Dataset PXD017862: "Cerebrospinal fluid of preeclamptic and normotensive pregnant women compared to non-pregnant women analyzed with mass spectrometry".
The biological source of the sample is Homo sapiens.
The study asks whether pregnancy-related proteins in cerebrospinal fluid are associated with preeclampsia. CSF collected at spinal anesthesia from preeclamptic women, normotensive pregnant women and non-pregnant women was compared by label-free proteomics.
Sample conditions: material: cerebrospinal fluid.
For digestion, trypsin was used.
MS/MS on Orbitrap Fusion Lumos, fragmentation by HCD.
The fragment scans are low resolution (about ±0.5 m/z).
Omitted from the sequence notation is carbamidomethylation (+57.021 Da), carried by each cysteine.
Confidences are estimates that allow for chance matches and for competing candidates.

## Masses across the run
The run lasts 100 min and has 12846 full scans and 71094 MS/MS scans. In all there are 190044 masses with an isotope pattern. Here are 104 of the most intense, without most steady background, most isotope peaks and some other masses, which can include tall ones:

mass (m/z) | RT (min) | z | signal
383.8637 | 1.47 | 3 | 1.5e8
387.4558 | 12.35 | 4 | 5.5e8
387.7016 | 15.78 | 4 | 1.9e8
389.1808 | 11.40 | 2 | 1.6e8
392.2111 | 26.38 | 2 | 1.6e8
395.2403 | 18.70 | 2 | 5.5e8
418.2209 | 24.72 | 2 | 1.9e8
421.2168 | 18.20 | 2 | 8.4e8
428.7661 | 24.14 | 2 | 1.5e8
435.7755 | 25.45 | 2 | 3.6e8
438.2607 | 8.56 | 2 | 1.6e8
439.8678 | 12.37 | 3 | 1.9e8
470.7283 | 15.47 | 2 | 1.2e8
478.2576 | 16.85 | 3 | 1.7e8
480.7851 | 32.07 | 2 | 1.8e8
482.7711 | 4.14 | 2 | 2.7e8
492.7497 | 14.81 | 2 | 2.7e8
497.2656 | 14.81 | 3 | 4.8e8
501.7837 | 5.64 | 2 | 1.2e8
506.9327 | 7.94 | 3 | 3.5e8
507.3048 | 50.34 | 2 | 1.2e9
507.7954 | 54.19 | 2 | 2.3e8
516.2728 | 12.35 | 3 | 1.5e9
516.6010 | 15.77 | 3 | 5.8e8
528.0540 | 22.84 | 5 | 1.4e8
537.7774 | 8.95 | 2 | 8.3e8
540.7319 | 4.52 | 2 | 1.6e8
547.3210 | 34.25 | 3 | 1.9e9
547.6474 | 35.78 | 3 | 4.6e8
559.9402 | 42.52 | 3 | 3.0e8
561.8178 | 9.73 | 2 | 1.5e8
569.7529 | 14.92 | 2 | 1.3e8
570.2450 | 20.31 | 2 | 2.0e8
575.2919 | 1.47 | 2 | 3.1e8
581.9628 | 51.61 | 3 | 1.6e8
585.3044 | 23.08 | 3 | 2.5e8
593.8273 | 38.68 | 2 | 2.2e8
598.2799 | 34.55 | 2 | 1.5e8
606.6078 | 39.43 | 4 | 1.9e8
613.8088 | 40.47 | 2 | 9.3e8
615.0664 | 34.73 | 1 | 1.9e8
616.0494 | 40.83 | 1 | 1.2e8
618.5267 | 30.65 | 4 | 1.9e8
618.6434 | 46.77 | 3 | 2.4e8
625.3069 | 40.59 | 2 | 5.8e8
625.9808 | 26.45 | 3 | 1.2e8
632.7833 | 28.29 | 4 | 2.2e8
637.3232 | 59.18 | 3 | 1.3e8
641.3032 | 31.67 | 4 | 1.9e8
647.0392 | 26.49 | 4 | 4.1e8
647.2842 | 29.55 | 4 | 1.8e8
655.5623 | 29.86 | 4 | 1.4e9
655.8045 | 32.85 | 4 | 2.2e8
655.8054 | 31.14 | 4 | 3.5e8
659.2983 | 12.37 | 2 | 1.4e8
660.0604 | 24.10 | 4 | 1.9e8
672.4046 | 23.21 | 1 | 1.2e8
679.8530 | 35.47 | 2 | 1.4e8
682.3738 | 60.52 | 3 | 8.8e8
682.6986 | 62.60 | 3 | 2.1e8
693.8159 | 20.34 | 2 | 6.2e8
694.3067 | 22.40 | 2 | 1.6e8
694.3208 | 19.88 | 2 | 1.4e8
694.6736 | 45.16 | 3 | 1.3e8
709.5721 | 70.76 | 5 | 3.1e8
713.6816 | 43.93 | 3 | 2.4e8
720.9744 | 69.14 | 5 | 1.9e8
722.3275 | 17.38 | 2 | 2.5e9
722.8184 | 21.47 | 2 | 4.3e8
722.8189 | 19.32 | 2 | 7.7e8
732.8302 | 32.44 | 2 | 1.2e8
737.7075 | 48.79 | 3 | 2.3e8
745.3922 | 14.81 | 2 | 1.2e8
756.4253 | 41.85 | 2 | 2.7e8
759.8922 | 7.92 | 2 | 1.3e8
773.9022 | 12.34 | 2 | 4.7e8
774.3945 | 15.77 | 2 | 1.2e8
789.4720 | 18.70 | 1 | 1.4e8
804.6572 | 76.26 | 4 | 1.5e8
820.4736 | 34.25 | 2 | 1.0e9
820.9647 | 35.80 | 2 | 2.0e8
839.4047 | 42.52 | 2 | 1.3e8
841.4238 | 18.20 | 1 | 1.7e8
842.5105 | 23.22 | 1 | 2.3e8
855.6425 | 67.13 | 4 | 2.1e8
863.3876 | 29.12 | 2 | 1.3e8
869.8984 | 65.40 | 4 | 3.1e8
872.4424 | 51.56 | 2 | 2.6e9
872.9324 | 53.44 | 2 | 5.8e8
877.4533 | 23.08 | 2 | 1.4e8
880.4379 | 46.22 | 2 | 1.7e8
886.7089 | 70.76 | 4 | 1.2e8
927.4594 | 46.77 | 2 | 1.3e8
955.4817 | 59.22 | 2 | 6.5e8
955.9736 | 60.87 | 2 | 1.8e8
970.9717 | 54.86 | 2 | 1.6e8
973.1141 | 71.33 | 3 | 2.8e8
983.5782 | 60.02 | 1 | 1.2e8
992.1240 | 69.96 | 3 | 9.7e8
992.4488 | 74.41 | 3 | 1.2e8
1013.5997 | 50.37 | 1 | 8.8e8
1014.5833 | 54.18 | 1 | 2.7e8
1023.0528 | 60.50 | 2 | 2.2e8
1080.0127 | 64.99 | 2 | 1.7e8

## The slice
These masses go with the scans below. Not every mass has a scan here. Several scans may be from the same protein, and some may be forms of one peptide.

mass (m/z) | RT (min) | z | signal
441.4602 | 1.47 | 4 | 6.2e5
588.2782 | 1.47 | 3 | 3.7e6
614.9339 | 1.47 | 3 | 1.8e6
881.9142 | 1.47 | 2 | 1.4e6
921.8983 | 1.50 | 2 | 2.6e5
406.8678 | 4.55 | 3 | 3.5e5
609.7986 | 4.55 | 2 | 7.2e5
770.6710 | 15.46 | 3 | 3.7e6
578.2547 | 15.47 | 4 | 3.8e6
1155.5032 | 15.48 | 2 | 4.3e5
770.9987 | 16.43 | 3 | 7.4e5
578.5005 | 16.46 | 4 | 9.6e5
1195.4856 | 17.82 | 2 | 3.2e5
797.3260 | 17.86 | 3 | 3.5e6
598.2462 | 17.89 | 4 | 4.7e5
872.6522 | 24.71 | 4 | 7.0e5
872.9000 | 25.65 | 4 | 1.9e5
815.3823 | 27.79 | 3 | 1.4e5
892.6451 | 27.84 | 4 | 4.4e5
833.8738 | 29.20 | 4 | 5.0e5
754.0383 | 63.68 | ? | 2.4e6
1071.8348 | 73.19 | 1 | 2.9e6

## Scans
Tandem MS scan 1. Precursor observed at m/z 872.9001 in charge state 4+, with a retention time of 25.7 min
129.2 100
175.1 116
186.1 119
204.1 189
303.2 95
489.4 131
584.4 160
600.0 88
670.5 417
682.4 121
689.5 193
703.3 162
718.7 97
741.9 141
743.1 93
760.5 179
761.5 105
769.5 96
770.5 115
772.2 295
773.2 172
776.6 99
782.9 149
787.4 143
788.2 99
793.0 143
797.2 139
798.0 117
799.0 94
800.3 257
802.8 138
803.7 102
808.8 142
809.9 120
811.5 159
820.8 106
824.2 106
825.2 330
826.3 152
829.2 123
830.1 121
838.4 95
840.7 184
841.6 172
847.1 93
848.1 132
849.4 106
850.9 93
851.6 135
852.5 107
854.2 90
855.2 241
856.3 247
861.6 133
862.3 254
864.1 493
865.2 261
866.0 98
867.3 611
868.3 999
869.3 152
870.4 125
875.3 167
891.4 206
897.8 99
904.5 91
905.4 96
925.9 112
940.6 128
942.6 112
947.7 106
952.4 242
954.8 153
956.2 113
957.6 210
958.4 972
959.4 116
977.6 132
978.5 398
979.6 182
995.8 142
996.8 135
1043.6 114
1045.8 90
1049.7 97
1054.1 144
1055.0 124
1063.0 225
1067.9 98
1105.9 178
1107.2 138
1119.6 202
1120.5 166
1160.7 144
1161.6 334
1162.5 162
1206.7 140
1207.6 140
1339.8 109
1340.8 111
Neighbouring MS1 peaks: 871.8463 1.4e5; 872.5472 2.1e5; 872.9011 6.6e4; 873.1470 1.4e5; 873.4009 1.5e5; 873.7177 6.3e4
Marked peaks:
y9: 978.5
y8: 891.4
y6: 689.5
y9 iso1: 979.6
y7: 760.5
y5-H2O: 584.4
y19++: 1054.1
y4: 489.4
y1 or b2: 175.1
y7 iso1: 761.5
y2 or b3: 303.2
Top candidate: SSQGGSLPSEEKGHPQEESEESNVSMASLGEKR via the M+1 peak - tentative; SSQGGSLPSEEKGHPQEESEESN(+0.98)VSMASLGEKR - doubtful; SSQ(+0.98)GGSLPSEEKGHPQEESEESNVSMASLGEKR - doubtful; SSQGGSLPSEEKGHPQ(+0.98)EESEESNVSMASLGEKR - doubtful
Source protein: Secretogranin-1 (CHGB, P05060), if the peptide is right

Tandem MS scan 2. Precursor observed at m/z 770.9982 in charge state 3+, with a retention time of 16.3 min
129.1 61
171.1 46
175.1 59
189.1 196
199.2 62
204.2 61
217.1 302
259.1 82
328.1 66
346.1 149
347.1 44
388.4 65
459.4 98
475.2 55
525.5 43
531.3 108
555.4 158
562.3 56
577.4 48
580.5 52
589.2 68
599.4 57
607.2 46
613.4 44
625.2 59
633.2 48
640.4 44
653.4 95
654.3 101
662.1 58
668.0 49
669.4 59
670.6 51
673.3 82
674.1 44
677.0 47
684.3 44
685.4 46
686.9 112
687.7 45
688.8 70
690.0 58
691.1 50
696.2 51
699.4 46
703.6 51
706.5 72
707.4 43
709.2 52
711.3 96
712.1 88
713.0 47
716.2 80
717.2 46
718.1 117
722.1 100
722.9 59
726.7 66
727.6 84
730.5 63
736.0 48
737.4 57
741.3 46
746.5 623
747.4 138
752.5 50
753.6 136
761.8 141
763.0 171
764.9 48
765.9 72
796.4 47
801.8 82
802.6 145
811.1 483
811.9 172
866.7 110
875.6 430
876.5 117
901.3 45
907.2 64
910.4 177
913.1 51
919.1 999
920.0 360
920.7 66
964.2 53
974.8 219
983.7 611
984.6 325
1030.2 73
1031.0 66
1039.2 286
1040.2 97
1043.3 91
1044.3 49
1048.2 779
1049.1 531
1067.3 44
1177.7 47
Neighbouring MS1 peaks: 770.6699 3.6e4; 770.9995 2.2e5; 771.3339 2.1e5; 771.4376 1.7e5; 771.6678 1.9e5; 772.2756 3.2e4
Marked peaks:
y16++: 919.1
y18++: 1048.2
y13++: 746.5
y17++: 983.7
y14++: 811.1
y15++: 875.6
b2: 217.1
a2: 189.1
b3: 346.1
y6 or y14-NH3++: 802.6
y12++: 718.1
y9++: 531.3
y3: 459.4
y11++: 653.4
y5: 673.3
y1: 175.1
b5: 562.3
b4: 475.2
Top candidate: SQ(+0.98)EESEEGEEDATSEVDKRR - confident
Source protein: Secretogranin-1 (CHGB, P05060)

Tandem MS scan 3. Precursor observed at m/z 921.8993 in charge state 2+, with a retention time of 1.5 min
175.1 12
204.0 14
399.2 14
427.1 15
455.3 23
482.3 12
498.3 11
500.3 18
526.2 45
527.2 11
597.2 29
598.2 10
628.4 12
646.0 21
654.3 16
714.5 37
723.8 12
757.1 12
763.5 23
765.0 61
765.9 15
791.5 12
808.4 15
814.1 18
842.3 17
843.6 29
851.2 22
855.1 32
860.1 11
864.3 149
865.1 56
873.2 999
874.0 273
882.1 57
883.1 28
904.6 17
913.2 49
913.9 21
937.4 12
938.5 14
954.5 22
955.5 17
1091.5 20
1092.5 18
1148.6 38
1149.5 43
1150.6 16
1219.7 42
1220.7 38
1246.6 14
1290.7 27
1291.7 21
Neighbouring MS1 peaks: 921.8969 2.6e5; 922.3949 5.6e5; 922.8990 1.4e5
Marked peaks:
prec-H3PO4++: 873.2
y14-H3PO4++: 765.0
b5: 526.2
y11-H3PO4: 1219.7
y10-H3PO4: 1148.6
y11-H3PO4 iso1: 1220.7
y13-H3PO4++: 714.5
b6: 597.2
y12-H3PO4: 1290.7
b4: 455.3
y8-H3PO4: 954.5
y12-H3PO4 iso1: 1291.7
y12-H3PO4++: 646.0
y9-H3PO4: 1091.5
b5 iso1: 527.2
b6 iso1: 598.2
Top candidate: SETHAAGHS(+79.97)QEKTHSR - fairly confident
Source protein: Secretogranin-1 (CHGB, P05060)

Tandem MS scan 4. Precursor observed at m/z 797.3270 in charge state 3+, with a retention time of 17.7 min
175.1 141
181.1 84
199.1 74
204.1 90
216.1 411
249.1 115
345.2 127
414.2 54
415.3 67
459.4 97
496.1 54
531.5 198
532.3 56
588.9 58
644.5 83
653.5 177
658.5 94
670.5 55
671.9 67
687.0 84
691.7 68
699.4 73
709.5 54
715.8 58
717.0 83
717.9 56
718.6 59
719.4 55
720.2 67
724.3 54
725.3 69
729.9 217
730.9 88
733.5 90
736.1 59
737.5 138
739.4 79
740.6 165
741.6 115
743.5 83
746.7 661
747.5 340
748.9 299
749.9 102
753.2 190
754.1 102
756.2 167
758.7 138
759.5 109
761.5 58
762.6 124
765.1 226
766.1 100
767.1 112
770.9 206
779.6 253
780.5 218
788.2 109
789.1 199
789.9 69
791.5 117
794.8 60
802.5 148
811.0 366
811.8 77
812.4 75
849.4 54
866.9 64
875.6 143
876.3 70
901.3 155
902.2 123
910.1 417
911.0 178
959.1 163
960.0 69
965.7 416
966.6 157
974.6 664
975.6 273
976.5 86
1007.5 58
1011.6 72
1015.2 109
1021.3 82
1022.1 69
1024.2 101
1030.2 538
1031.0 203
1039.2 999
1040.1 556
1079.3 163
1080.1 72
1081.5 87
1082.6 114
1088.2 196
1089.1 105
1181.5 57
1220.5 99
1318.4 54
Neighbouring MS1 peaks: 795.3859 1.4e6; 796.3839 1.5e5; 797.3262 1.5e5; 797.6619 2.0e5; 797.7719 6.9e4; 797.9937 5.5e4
Against scan 2, the neutral mass is about 78.99 Da heavier. The peaks in common include that scan's y1, y3, y9++, y11++, y13++, y14++ and y15++. Shifted by that mass, divided by the ion's charge: scan 2's y18++ to 1088.2.
Marked peaks:
y18-H3PO4++: 1039.2
y17-H3PO4++: 974.6
y13++: 746.7
b18++: 1030.2
y16-H3PO4++: 910.1
b2: 216.1
y14++: 811.0
prec-H3PO4+++: 765.1
y9++: 531.5
y18++: 1088.2
b6-NH3: 753.2
y11++: 653.5
y16++: 959.1
y6: 802.5
y15++: 875.6
y1: 175.1
b3: 345.2
prec-H2O+++: 791.5
b6-NH3 iso1: 754.1
y3: 459.4
b2-NH3: 199.1
b12-H2O++: 691.7
b14++: 794.8
y10++: 588.9
Top candidate: SQEES(+79.97)EEGEEDATSEVDKRR - confident
Source protein: Secretogranin-1 (CHGB, P05060)

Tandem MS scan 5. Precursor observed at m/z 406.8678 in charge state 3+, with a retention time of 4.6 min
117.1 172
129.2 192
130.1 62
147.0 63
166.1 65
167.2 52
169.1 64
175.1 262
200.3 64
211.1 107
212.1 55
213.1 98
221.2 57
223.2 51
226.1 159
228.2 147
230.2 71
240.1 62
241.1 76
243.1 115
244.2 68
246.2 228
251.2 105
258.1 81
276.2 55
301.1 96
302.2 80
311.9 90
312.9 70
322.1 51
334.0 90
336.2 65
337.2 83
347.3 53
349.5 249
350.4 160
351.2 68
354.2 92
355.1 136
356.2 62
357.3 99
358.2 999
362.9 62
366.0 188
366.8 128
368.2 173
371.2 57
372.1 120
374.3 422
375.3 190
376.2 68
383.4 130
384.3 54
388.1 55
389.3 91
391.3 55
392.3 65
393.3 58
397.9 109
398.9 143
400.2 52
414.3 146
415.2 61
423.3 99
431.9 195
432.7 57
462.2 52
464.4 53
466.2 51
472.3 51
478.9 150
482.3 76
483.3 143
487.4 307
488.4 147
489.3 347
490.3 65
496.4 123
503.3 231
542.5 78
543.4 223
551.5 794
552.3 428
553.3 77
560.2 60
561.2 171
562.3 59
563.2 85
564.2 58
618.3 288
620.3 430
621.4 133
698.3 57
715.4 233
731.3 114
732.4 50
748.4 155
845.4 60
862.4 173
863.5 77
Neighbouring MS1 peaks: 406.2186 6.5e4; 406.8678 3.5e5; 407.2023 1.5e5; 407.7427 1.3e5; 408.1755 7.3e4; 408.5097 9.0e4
Marked peaks:
y5: 620.3
y3: 374.3
y4: 489.3
b8++: 487.4
y1: 175.1
y2: 246.2
y7++: 431.9
y7: 862.4
y6: 748.4
b2: 228.2
b7-H2O++: 414.3
y5 iso1: 621.4
y8++: 496.4
y6-NH3: 731.3
b2-NH3: 211.1
b3 or y3-NH3: 357.3
y7 iso1: 863.5
y4 iso1: 490.3
b7: 845.4
y4-NH3: 472.3
y6-NH3 iso1: 732.4
Top candidate: VQENQMDKAR - confident
Source protein: Secretogranin-1 (CHGB, P05060)

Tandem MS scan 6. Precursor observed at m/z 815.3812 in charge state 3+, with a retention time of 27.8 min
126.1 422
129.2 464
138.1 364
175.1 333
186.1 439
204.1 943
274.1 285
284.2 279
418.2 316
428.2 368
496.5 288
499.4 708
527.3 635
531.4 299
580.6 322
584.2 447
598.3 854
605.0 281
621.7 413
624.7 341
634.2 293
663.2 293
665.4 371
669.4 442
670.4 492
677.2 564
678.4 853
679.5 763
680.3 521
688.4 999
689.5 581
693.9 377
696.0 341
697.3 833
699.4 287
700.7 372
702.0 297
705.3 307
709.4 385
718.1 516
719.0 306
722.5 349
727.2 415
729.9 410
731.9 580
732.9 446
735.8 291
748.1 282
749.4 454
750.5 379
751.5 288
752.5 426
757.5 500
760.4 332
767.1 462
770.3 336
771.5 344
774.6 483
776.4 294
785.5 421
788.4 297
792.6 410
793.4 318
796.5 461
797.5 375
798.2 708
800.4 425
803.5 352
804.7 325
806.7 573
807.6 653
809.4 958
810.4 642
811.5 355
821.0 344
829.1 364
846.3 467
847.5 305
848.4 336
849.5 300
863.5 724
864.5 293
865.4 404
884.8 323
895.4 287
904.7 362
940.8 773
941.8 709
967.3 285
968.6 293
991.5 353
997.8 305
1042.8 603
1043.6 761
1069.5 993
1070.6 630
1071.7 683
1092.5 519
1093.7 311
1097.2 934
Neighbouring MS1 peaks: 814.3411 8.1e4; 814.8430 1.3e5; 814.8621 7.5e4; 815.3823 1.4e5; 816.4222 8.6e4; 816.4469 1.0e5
Marked peaks:
y12++: 688.4
b9: 1069.5
y5: 678.4
y7: 863.5
b9 iso1: 1070.6
y9: 1092.5
y6: 749.4
y8: 991.5
b15++: 848.4
y1 or b2: 175.1
y3: 418.2
y9 iso1: 1093.7
y4: 531.4
y7 iso1: 864.5
y8++: 496.5
Top candidate: SSEEKHLEEPGETQNAFLNER - confident
Source protein: Secretogranin-1 (CHGB, P05060)

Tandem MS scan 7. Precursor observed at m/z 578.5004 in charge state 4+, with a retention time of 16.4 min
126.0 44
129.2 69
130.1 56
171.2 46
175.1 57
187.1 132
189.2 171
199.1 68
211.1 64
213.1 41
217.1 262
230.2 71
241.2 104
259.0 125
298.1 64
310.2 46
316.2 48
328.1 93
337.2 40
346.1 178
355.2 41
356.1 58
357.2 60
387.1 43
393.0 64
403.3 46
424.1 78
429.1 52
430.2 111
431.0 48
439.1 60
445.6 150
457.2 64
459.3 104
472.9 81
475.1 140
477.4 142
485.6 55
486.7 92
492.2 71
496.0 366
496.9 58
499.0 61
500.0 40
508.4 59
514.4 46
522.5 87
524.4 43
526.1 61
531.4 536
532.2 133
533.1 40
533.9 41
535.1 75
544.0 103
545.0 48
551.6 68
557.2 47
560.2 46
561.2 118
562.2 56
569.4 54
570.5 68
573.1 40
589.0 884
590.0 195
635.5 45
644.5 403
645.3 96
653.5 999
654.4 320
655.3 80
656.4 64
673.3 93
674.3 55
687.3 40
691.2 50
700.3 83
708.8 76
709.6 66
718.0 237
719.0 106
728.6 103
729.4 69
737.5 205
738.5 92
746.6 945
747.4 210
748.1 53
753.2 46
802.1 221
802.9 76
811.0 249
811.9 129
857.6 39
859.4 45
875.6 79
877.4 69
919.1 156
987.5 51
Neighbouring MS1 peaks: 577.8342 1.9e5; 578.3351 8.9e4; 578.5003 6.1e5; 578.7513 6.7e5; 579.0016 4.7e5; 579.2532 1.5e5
Same neutral mass as scan 2, at another charge and at about the same time. The peaks in common include scan 2's b4, y1, y3, y9++, y11++, y12++, y13++ and y16++.
Marked peaks:
y11++: 653.5
y13++: 746.6
y10++: 589.0
y9++: 531.4
y11-H2O++: 644.5
y8++: 496.0
b2: 217.1
y14++ or b15-H2O++: 811.0
y12++: 718.0
y13-H2O++: 737.5
b3: 346.1
a2: 189.2
y16++: 919.1
b4: 475.1
y3: 459.3
b3-H2O: 328.1
y5 or b6-H2O: 673.3
y1: 175.1
b6: 691.2
Top candidate: SQ(+0.98)EESEEGEEDATSEVDKRR - confident
Source protein: Secretogranin-1 (CHGB, P05060)

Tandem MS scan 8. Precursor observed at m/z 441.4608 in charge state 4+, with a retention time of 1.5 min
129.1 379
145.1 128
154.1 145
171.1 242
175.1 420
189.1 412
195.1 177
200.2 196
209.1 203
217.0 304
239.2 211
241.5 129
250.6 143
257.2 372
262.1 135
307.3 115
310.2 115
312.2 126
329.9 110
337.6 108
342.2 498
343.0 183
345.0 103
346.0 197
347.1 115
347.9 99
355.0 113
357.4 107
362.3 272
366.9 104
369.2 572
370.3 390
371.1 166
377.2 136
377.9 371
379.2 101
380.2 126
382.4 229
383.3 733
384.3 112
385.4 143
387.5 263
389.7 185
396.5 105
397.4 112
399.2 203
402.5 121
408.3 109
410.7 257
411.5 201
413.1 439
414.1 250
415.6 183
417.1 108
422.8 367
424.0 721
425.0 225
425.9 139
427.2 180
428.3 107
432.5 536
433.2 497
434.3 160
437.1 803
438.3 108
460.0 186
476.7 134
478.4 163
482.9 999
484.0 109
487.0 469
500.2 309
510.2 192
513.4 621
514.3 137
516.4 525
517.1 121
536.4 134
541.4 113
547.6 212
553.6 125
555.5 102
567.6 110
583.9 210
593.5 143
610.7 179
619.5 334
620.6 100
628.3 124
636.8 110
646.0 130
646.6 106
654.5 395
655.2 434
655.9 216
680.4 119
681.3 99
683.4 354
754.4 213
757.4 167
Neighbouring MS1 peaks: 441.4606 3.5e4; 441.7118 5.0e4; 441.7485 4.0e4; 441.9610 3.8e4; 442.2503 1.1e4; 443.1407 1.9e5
Marked peaks:
y13+++: 482.9
y14+++: 516.4
y8++: 487.0
y12++: 655.2
y1: 175.1
a2: 189.1
y11++: 619.5
y4: 500.2
b2: 217.0
y10++: 583.9
y3: 399.2
y6: 757.4
y2: 262.1
y5: 628.3
y9++: 555.5
Top candidate: SETHAAGHSQEKTHSR - confident
Source protein: Secretogranin-1 (CHGB, P05060)

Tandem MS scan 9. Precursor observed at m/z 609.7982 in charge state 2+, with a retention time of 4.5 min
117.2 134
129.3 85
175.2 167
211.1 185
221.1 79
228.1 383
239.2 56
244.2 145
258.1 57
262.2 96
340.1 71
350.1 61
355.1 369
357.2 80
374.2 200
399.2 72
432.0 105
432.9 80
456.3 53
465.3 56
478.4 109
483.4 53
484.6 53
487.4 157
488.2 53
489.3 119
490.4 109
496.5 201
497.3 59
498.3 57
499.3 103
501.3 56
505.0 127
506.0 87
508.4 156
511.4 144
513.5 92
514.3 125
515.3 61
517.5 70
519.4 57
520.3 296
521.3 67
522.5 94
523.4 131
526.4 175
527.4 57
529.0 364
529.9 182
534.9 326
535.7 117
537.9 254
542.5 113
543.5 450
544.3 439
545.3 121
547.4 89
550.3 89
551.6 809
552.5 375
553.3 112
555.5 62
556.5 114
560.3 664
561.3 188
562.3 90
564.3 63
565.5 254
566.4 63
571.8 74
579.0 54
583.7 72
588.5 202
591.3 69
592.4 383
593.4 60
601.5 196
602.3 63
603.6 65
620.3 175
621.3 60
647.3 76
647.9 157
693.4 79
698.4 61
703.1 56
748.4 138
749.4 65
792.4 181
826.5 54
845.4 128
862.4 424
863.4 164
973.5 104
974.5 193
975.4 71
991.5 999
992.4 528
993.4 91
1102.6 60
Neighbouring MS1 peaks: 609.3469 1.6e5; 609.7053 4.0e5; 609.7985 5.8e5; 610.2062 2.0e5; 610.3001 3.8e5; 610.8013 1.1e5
Same neutral mass as scan 5, at another charge and at about the same time. Recurring here: scan 5's y1, y3, y4, y5, y6, y7, y7++ and y8++.
Marked peaks:
y8: 991.5
y9++: 560.3
y8 iso1: 992.4
y7: 862.4
b2: 228.1
y8++: 496.5
y3: 374.2
y8-NH3: 974.5
b2-NH3: 211.1
y5: 620.3
y1: 175.2
y7 iso1: 863.4
b8++ or y8-H2O++: 487.4
y6: 748.4
b7: 845.4
y4: 489.3
y7++: 432.0
b8: 973.5
b3: 357.2
y8-NH3 iso1: 975.4
b3-NH3: 340.1
y6 iso1: 749.4
y5 iso1: 621.3
y9-NH3: 1102.6
Top candidate: VQENQMDKAR - confident
Source protein: Secretogranin-1 (CHGB, P05060)

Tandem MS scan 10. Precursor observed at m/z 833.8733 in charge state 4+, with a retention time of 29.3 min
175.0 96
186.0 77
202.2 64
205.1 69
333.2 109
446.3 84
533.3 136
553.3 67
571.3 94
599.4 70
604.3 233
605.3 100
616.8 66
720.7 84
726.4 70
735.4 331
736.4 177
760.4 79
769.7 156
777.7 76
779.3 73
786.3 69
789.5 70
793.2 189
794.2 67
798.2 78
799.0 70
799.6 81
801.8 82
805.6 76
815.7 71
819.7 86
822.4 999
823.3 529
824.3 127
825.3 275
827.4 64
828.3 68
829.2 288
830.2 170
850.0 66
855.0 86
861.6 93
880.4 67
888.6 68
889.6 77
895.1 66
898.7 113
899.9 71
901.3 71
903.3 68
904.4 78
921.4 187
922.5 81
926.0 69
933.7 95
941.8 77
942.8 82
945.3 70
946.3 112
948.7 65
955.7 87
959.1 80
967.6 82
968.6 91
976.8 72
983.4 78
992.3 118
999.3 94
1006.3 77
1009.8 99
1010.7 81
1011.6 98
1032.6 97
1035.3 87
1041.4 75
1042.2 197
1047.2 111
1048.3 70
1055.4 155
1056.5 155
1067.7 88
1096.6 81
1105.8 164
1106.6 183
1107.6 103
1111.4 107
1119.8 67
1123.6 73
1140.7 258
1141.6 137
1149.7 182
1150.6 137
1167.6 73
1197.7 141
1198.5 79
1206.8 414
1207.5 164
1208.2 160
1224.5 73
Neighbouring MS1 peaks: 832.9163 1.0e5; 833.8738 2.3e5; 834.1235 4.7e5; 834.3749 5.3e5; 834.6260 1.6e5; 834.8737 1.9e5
Marked peaks:
y8: 822.4
y8 iso1: 823.3
b23++: 1206.8
y7: 735.4
b22-H2O++: 1140.7
y6: 604.3
y9: 921.4
b22++: 1149.7
y7 iso1: 736.4
b23-H2O++: 1197.7
y5: 533.3
y3: 333.2
y6 iso1: 605.3
b20-H2O++: 1032.6
b2: 175.0
b18++: 933.7
y4: 446.3
y9 iso1: 922.5
Top candidate: SSQGGSLPSEEKGHPQ(+0.98)EESEESNVSMASLGEK - tentative; SSQ(+0.98)GGSLPSEEKGHPQEESEESNVSMASLGEK - doubtful; SSQGGSLPSEEKGHPQEESEESN(+0.98)VSMASLGEK - doubtful
These differ only in where the modification sits.
Source protein: Secretogranin-1 (CHGB, P05060), if the peptide is right

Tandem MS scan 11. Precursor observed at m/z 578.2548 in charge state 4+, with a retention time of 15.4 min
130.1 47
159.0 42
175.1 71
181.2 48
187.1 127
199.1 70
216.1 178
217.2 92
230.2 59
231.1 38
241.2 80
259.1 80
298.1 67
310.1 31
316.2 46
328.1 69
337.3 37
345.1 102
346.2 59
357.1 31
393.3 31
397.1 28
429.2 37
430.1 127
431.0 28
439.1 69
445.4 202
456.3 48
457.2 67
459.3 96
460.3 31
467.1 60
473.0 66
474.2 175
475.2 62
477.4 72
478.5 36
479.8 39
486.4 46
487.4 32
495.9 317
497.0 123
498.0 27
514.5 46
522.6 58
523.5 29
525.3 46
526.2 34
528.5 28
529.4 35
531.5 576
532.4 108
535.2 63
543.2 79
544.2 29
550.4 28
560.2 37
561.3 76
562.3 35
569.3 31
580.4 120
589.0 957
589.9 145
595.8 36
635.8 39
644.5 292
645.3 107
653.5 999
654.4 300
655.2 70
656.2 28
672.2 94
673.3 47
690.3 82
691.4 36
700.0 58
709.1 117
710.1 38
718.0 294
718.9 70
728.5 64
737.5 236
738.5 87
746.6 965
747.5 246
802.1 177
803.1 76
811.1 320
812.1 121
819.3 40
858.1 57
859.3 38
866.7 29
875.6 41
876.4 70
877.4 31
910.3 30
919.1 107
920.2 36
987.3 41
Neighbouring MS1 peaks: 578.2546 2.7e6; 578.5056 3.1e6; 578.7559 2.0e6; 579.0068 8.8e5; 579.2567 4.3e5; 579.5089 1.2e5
Relative to scan 7, the neutral mass is about 0.98 Da lighter. Shared peaks include scan 7's y3, y8++, y9++, y10++, y11++, y12++, y13++ and y16++.
Marked peaks:
y11++: 653.5
y13++: 746.6
y10++: 589.0
y9++: 531.5
y14++: 811.1
y8++: 495.9
y12++: 718.0
y11-H2O++: 644.5
y13-H2O++: 737.5
y7++: 445.4
b2: 216.1
b4: 474.2
y16++: 919.1
b3: 345.1
y3: 459.3
b6-H2O: 672.2
b6: 690.3
b5: 561.3
y1: 175.1
b8: 876.4
b4 iso1: 475.2
b6 iso1: 691.4
b5 iso1: 562.3
y3 iso1: 460.3
b8 iso1: 877.4
Top candidate: SQEESEEGEEDATSEVDKRR - confident
Source protein: Secretogranin-1 (CHGB, P05060)

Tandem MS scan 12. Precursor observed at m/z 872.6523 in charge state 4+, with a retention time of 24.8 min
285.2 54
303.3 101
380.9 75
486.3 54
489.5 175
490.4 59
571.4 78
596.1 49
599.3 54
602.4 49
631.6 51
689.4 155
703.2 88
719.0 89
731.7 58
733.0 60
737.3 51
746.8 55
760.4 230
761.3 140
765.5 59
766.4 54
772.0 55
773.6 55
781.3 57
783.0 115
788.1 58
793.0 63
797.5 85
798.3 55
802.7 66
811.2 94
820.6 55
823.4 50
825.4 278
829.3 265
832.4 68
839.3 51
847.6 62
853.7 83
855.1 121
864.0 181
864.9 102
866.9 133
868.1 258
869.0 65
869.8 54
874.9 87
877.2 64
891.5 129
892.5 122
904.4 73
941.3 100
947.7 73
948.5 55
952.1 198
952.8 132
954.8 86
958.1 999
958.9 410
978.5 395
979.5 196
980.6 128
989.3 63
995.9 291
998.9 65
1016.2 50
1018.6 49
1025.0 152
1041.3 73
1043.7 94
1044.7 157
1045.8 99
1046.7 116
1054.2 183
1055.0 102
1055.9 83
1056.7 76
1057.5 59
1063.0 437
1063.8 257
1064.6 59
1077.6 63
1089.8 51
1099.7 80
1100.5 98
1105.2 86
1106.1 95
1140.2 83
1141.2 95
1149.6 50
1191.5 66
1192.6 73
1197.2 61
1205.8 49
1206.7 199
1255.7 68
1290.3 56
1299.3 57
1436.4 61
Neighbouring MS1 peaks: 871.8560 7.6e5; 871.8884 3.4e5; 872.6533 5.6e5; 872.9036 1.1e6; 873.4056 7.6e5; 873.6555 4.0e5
Marked peaks:
y26+++: 958.1
y30+++ or b31+++: 1063.0
y9: 978.5
y7: 760.4
y9 iso1: 979.5
y19++: 1054.2
y6: 689.4
y7 iso1: 761.3
y8: 891.5
y2: 303.3
y29+++: 1043.7
y19+++: 703.2
y23+++: 853.7
b22-H2O++: 1140.2
b24++: 1255.7
y11: 1191.5
y10: 1077.6
y26++: 1436.4
b25++: 1299.3
b7-H2O: 599.3
b6-H2O: 486.3
y5: 602.4
Top candidate: SSQGGSLPSEEKGHPQEESEESNVSMASLGEKR - confident
Source protein: Secretogranin-1 (CHGB, P05060)

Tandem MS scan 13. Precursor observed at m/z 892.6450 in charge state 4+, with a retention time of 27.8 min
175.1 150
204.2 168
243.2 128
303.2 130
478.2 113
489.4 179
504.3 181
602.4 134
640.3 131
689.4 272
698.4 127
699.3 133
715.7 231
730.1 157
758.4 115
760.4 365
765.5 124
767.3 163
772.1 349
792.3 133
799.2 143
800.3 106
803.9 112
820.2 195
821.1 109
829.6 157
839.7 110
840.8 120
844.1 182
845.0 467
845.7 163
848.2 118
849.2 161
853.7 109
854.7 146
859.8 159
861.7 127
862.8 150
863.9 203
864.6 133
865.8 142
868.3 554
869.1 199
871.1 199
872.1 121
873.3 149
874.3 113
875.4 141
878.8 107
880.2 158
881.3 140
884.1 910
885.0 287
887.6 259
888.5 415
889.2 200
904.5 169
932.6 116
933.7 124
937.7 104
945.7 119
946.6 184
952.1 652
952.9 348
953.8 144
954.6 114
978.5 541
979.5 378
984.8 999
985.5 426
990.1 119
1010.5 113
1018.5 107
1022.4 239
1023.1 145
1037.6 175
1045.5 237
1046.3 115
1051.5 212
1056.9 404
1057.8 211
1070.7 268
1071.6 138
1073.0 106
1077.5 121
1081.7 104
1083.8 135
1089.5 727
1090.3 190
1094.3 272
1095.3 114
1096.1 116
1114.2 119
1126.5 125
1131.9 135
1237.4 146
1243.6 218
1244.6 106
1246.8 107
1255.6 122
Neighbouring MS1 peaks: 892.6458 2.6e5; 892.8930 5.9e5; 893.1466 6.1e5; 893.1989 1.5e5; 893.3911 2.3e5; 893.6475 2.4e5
Compared with scan 12, the neutral mass is about 79.97 Da heavier. The peaks in common include that scan's y5, y6, y7, y9 and y10. Shifted by that mass, divided by the ion's charge: scan 12's y19++ to 1094.3, y26+++ to 984.8.
Marked peaks:
y26+++: 984.8
y30+++ or b31+++: 1089.5
y25+++ or y26-H3PO4+++: 952.1
prec-H3PO4++++: 868.3
y9: 978.5
prec-H2O++++: 888.5
b31-H3PO4+++ or y30-H3PO4+++: 1056.9
y9 iso1: 979.5
y7: 760.4
y19++: 1094.3
y6: 689.4
b6: 504.3
y4: 489.4
y1 or b2: 175.1
y5: 602.4
y2 or b3: 303.2
y10: 1077.5
b16++: 803.9
Top candidate: SSQGGSLPSEEKGHPQEES(+79.97)EESNVSMASLGEKR - tentative; SSQGGSLPSEEKGHPQEESEES(+79.97)NVSMASLGEKR - doubtful
These differ only in where the modification sits.
Source protein: Secretogranin-1 (CHGB, P05060)

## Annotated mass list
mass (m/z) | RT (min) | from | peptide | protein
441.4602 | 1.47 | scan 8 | SETHAAGHSQEKTHSR | CHGB
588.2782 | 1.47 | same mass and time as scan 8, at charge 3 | SETHAAGHSQEKTHSR | CHGB
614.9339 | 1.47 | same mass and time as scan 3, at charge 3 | SETHAAGHS(+79.97)QEKTHSR | CHGB
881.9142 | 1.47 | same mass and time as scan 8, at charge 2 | SETHAAGHSQEKTHSR | CHGB
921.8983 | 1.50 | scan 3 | SETHAAGHS(+79.97)QEKTHSR | CHGB
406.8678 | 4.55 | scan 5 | VQENQMDKAR | CHGB
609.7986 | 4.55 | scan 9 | VQENQMDKAR | CHGB
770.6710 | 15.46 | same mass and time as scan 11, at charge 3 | SQEESEEGEEDATSEVDKRR | CHGB
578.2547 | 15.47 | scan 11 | SQEESEEGEEDATSEVDKRR | CHGB
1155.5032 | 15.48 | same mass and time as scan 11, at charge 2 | SQEESEEGEEDATSEVDKRR | CHGB
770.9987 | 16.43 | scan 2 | SQ(+0.98)EESEEGEEDATSEVDKRR | CHGB
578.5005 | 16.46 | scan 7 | SQ(+0.98)EESEEGEEDATSEVDKRR | CHGB
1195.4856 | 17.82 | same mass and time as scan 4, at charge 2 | SQEES(+79.97)EEGEEDATSEVDKRR | CHGB
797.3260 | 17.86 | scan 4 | SQEES(+79.97)EEGEEDATSEVDKRR | CHGB
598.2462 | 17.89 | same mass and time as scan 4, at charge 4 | SQEES(+79.97)EEGEEDATSEVDKRR | CHGB
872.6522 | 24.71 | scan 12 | SSQGGSLPSEEKGHPQEESEESNVSMASLGEKR | CHGB
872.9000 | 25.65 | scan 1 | SSQGGSLPSEEKGHPQEESEESNVSMASLGEKR via the M+1 peak (only a guess) | CHGB, if the peptide is right
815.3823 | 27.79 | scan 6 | SSEEKHLEEPGETQNAFLNER | CHGB
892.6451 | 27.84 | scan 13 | SSQGGSLPSEEKGHPQEES(+79.97)EESNVSMASLGEKR (site uncertain) | CHGB
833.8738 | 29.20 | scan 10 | SSQGGSLPSEEKGHPQ(+0.98)EESEESNVSMASLGEK (uncertain) | CHGB, if the peptide is right
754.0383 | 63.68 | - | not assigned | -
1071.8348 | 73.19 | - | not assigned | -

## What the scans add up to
- Scans 2, 3, 4, 5, 6, 7, 8, 9, 11, 12 and 13: 5 peptides of Secretogranin-1 (CHGB, P05060). These scans cover residues 182-202, 217-232, 259-278, 293-325 and 448-457 of its 677 residues. Scans 1 and 10 may belong here too.